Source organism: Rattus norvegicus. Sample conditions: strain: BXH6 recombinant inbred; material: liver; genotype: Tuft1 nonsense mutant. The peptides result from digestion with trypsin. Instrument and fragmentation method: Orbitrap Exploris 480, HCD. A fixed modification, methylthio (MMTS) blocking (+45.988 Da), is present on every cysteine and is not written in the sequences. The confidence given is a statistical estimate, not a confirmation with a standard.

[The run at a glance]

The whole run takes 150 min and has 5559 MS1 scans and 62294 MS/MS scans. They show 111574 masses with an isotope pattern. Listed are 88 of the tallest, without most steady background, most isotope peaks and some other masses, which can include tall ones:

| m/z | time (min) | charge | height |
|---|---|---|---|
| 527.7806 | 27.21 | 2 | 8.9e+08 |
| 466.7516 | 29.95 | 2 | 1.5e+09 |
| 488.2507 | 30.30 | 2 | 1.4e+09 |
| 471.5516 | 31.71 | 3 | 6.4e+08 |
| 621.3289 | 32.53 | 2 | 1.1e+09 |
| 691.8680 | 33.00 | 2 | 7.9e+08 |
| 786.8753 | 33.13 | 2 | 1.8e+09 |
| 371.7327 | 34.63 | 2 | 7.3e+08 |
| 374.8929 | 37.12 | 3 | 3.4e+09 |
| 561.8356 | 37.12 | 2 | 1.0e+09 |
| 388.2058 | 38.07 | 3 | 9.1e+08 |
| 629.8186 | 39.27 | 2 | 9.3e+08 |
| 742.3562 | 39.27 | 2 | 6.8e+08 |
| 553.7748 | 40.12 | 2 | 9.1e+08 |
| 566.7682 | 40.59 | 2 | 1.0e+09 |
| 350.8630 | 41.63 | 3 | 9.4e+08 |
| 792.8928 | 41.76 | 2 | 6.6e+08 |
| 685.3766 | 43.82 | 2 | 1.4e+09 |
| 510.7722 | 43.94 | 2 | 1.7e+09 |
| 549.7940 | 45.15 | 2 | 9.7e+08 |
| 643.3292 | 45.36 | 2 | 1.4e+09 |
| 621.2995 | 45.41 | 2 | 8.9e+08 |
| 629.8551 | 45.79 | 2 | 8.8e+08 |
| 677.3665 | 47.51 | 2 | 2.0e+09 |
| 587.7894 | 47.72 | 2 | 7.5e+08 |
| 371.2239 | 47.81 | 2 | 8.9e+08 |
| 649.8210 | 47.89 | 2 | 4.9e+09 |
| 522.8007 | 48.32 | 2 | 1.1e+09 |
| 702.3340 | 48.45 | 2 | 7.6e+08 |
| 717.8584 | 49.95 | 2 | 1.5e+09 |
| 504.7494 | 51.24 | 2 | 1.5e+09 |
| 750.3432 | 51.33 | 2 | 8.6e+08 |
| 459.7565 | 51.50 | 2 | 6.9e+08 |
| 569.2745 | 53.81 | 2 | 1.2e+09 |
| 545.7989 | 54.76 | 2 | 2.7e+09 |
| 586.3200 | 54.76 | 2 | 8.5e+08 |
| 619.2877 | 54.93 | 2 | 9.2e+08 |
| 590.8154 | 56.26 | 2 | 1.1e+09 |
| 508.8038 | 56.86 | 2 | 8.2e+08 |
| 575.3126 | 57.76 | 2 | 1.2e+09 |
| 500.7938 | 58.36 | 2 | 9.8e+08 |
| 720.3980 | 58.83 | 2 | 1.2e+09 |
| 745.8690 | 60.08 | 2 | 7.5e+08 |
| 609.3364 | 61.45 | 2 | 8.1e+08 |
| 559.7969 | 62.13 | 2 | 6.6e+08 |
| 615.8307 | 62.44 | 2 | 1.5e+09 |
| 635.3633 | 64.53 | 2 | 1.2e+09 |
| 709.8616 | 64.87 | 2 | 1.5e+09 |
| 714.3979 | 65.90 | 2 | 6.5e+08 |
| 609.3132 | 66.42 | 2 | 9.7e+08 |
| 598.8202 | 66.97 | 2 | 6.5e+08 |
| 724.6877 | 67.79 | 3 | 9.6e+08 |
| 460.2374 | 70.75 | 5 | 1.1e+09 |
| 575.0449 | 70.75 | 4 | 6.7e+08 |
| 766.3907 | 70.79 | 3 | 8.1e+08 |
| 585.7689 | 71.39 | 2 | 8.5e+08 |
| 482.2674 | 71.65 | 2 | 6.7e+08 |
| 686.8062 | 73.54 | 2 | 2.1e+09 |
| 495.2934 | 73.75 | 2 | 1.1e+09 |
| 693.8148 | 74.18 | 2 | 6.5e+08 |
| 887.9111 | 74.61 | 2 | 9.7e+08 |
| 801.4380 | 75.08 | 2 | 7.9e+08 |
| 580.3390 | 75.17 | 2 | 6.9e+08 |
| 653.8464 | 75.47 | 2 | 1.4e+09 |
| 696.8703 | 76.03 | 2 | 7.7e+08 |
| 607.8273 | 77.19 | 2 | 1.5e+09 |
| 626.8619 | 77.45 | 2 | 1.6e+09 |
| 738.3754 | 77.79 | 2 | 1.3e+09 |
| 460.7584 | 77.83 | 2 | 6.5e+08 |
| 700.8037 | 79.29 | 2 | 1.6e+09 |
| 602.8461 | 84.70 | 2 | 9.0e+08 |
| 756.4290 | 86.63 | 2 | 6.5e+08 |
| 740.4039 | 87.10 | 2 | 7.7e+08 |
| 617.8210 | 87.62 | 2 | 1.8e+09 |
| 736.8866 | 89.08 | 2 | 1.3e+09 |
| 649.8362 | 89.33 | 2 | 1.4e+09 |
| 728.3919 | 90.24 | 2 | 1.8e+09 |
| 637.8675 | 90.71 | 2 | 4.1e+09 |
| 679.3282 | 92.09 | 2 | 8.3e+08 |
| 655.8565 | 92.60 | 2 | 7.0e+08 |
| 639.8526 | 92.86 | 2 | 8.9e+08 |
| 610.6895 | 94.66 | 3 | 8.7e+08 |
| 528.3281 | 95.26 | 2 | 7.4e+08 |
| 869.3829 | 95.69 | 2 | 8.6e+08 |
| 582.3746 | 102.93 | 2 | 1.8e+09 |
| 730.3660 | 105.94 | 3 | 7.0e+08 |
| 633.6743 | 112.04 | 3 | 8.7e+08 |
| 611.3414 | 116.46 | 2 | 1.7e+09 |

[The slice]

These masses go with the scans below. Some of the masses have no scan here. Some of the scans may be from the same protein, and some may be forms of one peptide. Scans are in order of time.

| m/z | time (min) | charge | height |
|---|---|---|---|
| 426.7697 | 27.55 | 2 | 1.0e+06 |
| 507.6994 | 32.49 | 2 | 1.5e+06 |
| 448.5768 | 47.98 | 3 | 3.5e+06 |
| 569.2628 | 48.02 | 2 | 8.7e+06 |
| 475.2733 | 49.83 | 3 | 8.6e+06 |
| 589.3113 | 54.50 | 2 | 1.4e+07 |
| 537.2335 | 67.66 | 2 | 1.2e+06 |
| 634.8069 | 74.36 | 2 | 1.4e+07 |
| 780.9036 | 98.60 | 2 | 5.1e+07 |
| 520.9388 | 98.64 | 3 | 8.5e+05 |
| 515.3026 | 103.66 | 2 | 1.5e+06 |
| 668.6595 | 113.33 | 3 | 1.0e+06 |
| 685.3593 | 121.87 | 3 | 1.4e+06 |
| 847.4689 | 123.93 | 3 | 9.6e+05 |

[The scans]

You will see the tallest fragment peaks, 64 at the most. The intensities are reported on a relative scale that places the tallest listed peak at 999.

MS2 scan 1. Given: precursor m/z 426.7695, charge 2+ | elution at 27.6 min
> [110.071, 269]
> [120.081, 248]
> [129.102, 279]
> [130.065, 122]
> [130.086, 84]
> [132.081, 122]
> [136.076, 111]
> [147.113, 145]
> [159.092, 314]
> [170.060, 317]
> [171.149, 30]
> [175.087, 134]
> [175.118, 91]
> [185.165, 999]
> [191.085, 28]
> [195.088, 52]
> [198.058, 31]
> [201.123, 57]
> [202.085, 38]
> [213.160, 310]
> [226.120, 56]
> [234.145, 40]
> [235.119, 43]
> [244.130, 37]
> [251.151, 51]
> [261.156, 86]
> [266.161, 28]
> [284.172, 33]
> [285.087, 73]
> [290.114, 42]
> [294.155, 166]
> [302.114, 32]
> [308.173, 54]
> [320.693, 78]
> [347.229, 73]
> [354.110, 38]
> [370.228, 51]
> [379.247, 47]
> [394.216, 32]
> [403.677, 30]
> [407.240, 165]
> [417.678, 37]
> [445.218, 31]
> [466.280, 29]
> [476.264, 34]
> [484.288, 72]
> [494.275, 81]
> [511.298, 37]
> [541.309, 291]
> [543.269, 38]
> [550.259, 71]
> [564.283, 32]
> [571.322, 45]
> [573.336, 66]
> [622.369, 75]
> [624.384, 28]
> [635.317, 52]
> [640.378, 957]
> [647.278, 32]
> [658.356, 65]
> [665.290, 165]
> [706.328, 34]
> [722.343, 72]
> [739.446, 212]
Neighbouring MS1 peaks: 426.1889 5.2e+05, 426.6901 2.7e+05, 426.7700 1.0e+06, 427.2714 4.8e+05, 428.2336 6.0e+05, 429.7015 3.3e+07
Peaks accounted for: immonium H at 110.071 | y1-H2O at 129.102 | y1-NH3 at 130.086 | y1 at 147.113 | a2 at 185.165 | int GH at 195.088 | int LS at 201.123 | b2 at 213.160 | y2 at 234.145 | int HL at 251.151 | int VGH at 294.155 | int GHL at 308.173 | y6++ at 320.693 | y3 at 347.229 | y7++ at 370.228 | int VGHL at 407.240 | y4-H2O at 466.280 | y4 at 484.288 | y5 at 541.309 | y6-H2O at 622.369 | y6 at 640.378 | y7 at 739.446
Match: LVVGHLSK (99%)

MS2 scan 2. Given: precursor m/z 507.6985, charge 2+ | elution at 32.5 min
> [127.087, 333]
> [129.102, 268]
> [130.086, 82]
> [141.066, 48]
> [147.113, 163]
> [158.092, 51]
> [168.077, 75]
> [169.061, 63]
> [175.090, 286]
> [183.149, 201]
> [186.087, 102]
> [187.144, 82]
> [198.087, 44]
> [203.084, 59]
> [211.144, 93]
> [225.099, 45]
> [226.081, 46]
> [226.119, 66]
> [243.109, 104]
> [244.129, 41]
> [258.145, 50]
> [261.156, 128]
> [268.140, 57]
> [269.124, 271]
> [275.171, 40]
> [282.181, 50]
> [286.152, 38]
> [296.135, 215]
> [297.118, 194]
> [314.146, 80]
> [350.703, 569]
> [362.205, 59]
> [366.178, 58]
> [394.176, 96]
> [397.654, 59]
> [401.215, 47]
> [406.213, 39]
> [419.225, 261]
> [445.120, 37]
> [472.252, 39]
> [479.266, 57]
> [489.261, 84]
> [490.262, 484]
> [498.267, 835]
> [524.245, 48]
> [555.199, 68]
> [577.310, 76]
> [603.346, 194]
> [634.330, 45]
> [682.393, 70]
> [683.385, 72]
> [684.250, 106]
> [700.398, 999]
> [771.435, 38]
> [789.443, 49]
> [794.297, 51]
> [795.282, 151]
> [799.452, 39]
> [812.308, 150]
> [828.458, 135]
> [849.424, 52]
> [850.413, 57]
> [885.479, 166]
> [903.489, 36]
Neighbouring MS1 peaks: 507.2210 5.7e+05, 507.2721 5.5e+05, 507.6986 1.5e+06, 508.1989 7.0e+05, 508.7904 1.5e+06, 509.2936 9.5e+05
Peaks accounted for: y1-H2O at 129.102 | y1-NH3 at 130.086 | y1 at 147.113 | a2 at 175.090 | b2 at 203.084 | y2-NH3 at 258.145 | y2 at 275.171 | y6-H2O++ at 397.654 | y3 at 406.213 | y5 at 684.250 | y6-H2O at 794.297 | y6-NH3 at 795.282 | y6 at 812.308
Match: AMQECMQK (90%)

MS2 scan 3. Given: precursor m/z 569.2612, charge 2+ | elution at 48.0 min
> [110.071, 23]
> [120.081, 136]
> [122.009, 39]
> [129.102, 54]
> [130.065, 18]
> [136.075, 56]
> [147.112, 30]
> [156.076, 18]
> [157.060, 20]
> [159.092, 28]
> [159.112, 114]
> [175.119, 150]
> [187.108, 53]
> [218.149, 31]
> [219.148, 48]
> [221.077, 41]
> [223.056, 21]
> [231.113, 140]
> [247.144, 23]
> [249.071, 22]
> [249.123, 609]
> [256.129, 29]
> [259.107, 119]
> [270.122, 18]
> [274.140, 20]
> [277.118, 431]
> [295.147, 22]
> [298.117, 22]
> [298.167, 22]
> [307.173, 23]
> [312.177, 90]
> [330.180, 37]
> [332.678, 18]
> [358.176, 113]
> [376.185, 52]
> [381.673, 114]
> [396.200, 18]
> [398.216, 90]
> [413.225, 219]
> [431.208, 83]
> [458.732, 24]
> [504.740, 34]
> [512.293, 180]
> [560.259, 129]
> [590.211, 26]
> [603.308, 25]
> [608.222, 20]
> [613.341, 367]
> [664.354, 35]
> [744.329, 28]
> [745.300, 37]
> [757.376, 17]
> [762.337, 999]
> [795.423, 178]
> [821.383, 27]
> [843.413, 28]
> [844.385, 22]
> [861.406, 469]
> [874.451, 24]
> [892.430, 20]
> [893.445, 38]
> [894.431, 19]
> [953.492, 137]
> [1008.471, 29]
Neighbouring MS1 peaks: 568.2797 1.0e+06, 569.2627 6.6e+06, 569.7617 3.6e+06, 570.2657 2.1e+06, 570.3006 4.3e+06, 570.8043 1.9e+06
Peaks accounted for: immonium H at 110.071 | immonium F at 120.081 | y1 at 175.119 | int FV-CO at 219.148 | int VC-CO at 221.077 | int FV at 247.144 | int VC at 249.071 | a2 at 249.123 | b2-H2O at 259.107 | b2 at 277.118 | y5-H2O++ at 298.167 | y5++ at 307.173 | y2 at 312.177 | b3-H2O at 358.176 | b3 at 376.185 | y6++ at 381.673 | y3-NH3 at 396.200 | y3 at 413.225 | y7++ at 431.208 | y8++ at 504.740 | y4 at 512.293 | parent-H2O++ at 560.259 | b5-H2O at 608.222 | y5 at 613.341 | y6-H2O at 744.329 | y6 at 762.337 | y7-NH3 at 844.385 | y7 at 861.406 | y8 at 1008.471
Match: EFVCTVTHR (99%)

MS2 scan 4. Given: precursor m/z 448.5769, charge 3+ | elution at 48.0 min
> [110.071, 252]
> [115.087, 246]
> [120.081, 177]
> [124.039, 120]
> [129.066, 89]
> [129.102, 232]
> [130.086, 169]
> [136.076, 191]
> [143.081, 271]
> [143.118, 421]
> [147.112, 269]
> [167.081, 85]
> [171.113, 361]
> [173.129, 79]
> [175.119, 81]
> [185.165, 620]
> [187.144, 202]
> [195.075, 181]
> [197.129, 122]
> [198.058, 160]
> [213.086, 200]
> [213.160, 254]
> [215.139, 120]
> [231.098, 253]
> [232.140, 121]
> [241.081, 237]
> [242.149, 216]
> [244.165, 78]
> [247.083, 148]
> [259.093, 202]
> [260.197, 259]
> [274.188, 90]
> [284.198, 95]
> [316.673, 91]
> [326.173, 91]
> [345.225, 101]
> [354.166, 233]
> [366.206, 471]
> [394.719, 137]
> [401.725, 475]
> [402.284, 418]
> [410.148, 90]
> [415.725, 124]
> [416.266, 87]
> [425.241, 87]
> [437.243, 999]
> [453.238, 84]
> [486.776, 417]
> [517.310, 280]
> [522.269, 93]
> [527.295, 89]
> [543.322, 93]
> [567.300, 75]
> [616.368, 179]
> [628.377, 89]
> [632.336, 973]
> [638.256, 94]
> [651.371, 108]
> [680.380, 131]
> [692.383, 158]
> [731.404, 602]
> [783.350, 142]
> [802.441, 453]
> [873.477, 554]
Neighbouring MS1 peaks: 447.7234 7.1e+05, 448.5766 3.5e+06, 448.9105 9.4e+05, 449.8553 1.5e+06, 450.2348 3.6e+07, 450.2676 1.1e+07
Peaks accounted for: int AA-CO at 115.087 | y1-H2O at 129.102 | y1-NH3 at 130.086 | int AA at 143.081 | int VA-CO at 143.118 | y1 at 147.112 | int VA at 171.113 | int LV-CO at 185.165 | int LV at 213.160 | a2 at 231.098 | b2-H2O at 241.081 | int VAA at 242.149 | b2 at 259.093 | int LVA at 284.198 | y5++ at 316.673 | b3-H2O at 354.166 | y6++ at 366.206 | y7++ at 401.725 | y3 at 402.284 | y8++ at 437.243 | b4-H2O at 453.238 | y9++ at 486.776 | y4 at 517.310 | y10++ at 543.322 | y5 at 632.336 | y6 at 731.404 | y7 at 802.441 | y8 at 873.477
Match: EELVAAVDDVRK (99%)

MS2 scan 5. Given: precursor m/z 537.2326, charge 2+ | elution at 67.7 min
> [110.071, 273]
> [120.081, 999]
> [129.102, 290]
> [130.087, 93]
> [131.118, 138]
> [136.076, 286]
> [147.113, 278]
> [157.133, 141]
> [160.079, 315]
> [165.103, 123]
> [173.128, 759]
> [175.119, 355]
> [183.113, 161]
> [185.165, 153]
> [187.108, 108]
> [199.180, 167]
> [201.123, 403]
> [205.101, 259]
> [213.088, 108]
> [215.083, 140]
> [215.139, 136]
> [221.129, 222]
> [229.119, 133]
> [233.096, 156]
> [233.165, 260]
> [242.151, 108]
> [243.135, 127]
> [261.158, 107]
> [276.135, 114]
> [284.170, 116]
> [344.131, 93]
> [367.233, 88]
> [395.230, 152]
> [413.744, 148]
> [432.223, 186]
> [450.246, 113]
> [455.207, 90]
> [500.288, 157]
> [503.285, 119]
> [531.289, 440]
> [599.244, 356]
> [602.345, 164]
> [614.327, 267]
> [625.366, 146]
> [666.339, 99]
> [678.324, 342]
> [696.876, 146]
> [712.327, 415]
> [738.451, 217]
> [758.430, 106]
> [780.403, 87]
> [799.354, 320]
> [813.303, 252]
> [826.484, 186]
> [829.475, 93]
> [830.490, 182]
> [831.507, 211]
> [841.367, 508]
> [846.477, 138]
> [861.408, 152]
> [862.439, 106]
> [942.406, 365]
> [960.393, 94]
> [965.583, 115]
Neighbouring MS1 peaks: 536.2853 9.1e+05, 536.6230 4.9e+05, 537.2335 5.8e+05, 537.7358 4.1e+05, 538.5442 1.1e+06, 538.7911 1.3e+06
Peaks accounted for: immonium F at 120.081 | y1 at 175.119 | a2 at 205.101 | b2-H2O at 215.083 | b2 at 233.096 | b3-H2O at 344.131 | y3 at 450.246 | y4 at 599.244 | y5 at 712.327 | y6 at 841.367
Match: MTELCFQR (99%)

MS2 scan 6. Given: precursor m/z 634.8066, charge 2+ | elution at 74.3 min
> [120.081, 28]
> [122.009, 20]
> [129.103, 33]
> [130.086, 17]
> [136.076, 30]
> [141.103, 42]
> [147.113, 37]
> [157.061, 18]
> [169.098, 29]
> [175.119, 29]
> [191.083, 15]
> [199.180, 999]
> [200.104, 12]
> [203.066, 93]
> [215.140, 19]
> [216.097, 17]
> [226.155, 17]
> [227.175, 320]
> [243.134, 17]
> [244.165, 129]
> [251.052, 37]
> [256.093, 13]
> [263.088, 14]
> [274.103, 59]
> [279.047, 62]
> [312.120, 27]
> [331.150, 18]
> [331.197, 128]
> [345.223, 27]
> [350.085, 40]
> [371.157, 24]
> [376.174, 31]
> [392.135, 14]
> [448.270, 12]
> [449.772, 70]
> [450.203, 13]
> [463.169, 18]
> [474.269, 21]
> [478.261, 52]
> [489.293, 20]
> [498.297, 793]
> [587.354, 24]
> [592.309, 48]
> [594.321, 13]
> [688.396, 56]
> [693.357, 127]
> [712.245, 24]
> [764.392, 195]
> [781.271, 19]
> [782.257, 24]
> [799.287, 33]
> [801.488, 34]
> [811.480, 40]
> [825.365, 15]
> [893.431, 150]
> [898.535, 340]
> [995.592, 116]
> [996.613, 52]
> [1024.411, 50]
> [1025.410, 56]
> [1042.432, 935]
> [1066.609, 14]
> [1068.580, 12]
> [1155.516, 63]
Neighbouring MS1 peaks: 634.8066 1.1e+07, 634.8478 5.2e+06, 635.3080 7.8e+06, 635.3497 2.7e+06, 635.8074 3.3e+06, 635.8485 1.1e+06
Peaks accounted for: immonium F at 120.081 | y1-H2O at 129.103 | y1-NH3 at 130.086 | y1 at 147.113 | a2 at 199.180 | int TN at 216.097 | y2-H2O at 226.155 | b2 at 227.175 | y2 at 244.165 | int CE-CO at 251.052 | int IC at 263.088 | int CE at 279.047 | y3 at 331.197 | int CEA at 350.085 | b3 at 376.174 | int ICEA at 463.169 | y4 at 478.261 | y5 at 592.309 | y6 at 693.357 | y7 at 764.392 | y8 at 893.431 | y9-NH3 at 1025.410 | y9 at 1042.432 | y10 at 1155.516
Match: LICEATNFSPK (99%)

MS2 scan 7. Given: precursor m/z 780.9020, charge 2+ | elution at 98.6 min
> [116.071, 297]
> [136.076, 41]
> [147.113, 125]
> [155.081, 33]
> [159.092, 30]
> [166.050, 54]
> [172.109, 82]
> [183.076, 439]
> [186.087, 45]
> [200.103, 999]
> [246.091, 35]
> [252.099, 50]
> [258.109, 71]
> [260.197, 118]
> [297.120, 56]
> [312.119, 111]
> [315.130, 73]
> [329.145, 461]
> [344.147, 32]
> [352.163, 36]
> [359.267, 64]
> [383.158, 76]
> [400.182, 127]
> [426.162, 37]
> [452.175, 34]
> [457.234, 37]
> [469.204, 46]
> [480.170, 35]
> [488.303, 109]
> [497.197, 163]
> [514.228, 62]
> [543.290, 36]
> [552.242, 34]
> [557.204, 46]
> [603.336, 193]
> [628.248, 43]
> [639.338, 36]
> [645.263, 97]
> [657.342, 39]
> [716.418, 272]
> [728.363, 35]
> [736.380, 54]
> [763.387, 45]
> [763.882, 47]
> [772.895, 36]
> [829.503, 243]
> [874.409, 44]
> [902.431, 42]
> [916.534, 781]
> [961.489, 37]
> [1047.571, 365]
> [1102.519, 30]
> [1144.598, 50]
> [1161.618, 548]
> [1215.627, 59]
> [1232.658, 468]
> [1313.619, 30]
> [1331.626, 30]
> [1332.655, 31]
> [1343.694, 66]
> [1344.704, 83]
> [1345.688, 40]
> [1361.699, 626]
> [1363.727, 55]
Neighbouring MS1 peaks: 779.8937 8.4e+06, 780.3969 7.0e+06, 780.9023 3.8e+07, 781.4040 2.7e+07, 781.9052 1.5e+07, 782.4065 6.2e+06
Peaks accounted for: y1 at 147.113 | a2 at 172.109 | b2-NH3 at 183.076 | int AN at 186.087 | b2 at 200.103 | int NM at 246.091 | int QE at 258.109 | y2 at 260.197 | int EAN-H2O at 297.120 | b3-NH3 at 312.119 | int EAN at 315.130 | b3 at 329.145 | int DEV at 344.147 | y3 at 359.267 | b4-NH3 at 383.158 | b4 at 400.182 | y4 at 488.303 | b5-NH3 at 497.197 | b5 at 514.228 | y5 at 603.336 | b6 at 645.263 | y6 at 716.418 | y13-H2O++ at 736.380 | y7 at 829.503 | y8 at 916.534 | y9 at 1047.571 | y10-NH3 at 1144.598 | y10 at 1161.618 | y11-NH3 at 1215.627 | y11 at 1232.658 | y12-H2O at 1343.694 | y12-H2O 13C at 1344.704 | y12 at 1361.699
Match: AQEANMSLLDEVLK (99%)

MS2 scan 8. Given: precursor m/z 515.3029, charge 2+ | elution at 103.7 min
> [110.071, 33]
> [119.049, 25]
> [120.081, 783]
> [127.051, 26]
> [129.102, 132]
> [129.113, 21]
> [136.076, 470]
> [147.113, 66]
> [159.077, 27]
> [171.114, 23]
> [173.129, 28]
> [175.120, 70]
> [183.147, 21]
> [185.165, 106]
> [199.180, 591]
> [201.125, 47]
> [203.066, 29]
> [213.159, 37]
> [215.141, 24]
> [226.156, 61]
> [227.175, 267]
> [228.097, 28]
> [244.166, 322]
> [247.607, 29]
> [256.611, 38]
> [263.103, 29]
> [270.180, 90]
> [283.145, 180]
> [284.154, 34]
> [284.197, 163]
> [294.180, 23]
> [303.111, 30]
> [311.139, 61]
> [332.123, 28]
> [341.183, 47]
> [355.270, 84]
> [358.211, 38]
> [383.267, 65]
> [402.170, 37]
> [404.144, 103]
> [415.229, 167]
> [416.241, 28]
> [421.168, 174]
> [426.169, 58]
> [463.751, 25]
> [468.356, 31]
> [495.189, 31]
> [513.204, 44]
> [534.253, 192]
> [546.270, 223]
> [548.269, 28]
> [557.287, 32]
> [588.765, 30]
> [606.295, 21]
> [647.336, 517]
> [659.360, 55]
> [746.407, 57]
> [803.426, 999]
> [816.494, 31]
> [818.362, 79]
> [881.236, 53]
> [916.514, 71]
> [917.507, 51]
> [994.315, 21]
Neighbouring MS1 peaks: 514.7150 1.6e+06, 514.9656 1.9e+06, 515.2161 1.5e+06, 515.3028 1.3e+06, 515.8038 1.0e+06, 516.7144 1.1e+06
Peaks accounted for: immonium R at 129.113 | int LG at 171.114 | y1 at 175.120 | int VL-CO at 185.165 | a2 at 199.180 | int VL at 213.159 | b2 at 227.175 | int LGV at 270.180 | b3 at 284.197 | a4 at 355.270 | b4 at 383.267 | y3-NH3 at 404.144 | y3 at 421.168 | y4 at 534.253 | y5 at 647.336 | y6 at 746.407 | y7 at 803.426 | y8 at 916.514
Match: LLGVLLPCR (99%)

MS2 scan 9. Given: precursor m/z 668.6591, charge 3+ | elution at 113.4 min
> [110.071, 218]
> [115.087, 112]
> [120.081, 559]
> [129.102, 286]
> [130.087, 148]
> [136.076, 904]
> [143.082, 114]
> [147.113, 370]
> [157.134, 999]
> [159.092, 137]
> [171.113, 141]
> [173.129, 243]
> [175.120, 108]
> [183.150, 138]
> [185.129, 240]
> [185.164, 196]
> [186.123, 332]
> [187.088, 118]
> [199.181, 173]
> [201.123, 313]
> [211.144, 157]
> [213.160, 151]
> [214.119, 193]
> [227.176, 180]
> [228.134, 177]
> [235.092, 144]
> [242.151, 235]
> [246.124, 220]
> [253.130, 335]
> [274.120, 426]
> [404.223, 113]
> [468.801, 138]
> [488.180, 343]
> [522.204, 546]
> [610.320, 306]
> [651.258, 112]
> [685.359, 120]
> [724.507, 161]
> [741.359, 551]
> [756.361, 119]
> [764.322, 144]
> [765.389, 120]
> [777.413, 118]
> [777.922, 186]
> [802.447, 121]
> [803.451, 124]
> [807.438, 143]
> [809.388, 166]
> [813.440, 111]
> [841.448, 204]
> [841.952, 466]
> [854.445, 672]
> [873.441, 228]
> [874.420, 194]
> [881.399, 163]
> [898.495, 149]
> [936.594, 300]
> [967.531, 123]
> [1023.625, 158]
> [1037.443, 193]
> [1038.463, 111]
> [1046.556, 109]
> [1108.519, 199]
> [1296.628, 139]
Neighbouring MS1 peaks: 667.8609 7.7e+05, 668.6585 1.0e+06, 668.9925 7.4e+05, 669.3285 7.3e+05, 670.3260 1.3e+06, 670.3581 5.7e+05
Peaks accounted for: y1-H2O at 129.102 | y1-NH3 at 130.087 | immonium Y at 136.076 | y1 at 147.113 | immonium W at 159.092 | a2 at 246.124 | b2 at 274.120 | int PM(ox)GAD at 488.180 | y5 at 610.320 | y6 at 741.359 | y14++ at 809.388 | y7 at 854.445 | y8 at 967.531 | b9 at 1037.443
Match: SWLPM(ox)GADYIIMNYSVK (90%)

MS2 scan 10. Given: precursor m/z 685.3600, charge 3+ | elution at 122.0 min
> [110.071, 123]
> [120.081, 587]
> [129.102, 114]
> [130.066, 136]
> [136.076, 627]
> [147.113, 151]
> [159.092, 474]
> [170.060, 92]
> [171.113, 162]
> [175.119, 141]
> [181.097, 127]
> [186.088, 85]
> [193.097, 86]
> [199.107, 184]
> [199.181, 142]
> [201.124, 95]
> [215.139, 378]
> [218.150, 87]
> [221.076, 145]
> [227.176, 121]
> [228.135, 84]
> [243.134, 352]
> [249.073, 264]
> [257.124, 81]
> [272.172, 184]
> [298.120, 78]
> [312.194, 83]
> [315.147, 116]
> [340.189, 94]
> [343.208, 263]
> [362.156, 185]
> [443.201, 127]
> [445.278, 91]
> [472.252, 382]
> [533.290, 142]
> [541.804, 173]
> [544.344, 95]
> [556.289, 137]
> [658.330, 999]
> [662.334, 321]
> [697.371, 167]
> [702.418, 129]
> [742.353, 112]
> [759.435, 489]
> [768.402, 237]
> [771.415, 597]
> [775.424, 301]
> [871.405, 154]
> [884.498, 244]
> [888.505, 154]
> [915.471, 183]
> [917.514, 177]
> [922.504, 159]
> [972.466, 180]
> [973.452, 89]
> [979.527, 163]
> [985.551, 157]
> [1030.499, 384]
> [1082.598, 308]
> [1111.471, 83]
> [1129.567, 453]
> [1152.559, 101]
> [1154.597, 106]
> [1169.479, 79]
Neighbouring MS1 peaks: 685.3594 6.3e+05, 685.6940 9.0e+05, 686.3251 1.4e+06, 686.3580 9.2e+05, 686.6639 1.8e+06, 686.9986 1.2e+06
Peaks accounted for: immonium W at 159.092 | y1 at 175.119 | y2 at 272.172 | b2-NH3 at 298.120 | int PTI at 312.194 | b2 at 315.147 | y3 at 343.208 | b3 at 443.201 | y4 at 472.252 | y9-NH3++ at 533.290 | y9++ at 541.804 | b4 at 556.289 | y5 at 658.330 | y6 at 771.415 | b6 at 871.405 | y7 at 884.498 | b7 at 972.466 | y8 at 985.551 | y9 at 1082.598 | b9-H2O at 1152.559
Match: WQQLWETPTILWEAPR (99%)
Likely also present: LEVDFAFEVFR (2+, m/z 686.35): b2 at 243.134 | y5 at 697.371 | y6 at 768.402 | y7 at 915.471 | y8 at 1030.499 | y9 at 1129.567

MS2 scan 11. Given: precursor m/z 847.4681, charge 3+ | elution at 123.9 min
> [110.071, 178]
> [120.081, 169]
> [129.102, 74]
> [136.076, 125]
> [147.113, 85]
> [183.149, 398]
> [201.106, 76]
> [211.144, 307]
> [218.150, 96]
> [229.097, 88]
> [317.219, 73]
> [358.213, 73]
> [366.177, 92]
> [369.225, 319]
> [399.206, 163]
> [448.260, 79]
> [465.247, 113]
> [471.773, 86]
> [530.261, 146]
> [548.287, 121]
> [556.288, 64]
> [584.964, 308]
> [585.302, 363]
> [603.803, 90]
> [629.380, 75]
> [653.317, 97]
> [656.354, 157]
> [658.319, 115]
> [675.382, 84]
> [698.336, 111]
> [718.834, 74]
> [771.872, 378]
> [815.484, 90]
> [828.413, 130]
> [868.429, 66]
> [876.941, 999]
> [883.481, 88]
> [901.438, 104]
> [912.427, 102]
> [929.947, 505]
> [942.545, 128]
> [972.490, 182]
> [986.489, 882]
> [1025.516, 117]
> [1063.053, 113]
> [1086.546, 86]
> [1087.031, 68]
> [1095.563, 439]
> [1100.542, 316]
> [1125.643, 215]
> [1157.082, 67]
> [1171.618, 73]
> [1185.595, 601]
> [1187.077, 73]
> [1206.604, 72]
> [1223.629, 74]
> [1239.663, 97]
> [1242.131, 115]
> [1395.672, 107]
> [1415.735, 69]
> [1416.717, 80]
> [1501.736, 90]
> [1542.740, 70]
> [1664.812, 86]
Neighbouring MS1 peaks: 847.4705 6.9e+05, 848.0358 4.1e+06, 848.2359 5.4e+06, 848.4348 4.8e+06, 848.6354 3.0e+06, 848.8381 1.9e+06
Peaks accounted for: immonium H at 110.071 | immonium F at 120.081 | b3 at 366.177 | y3 at 369.225 | b4 at 465.247 | b9++ at 471.773 | y5 at 629.380 | b6 at 675.382 | y7 at 815.484 | b9 at 942.545 | y10 at 1125.643 | b13 at 1415.735
Match: DLHVPIPAVVEMNPNVSVFIPPR (90%)

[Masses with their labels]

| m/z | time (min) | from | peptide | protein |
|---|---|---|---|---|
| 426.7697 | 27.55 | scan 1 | LVVGHLSK | Pdp2 |
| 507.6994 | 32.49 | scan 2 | AMQECMQK | Chchd4 |
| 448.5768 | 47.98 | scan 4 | EELVAAVDDVRK | Ctnna1 |
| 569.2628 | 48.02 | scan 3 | EFVCTVTHR | Igh-6 |
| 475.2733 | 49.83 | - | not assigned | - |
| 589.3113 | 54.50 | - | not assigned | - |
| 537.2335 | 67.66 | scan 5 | MTELCFQR | Timm10b |
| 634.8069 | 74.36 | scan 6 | LICEATNFSPK | Igh-6 |
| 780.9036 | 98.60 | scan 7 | AQEANMSLLDEVLK | Aass |
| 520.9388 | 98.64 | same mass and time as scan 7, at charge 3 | AQEANMSLLDEVLK | Aass |
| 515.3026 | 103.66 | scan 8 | LLGVLLPCR | Pdp2 |
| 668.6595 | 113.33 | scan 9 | SWLPM(ox)GADYIIMNYSVK | Stard10 |
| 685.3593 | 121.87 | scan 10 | WQQLWETPTILWEAPR | Lmf2 |
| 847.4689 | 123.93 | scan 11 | DLHVPIPAVVEMNPNVSVFIPPR | Igh-6 |

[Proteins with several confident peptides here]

- Scans 1 and 8: 2 peptides of [Pyruvate dehydrogenase [acetyl-transferring]]-phosphatase 2, mitochondrial (Pdp2, O88484). These scans cover residues 339-347 and 427-434 of its 530 residues.
- Scans 3, 6 and 11: 3 peptides of Igh-6 protein (Igh-6, Q569B3). These scans cover residues 240-262, 275-285 and 443-451 of its 617 residues.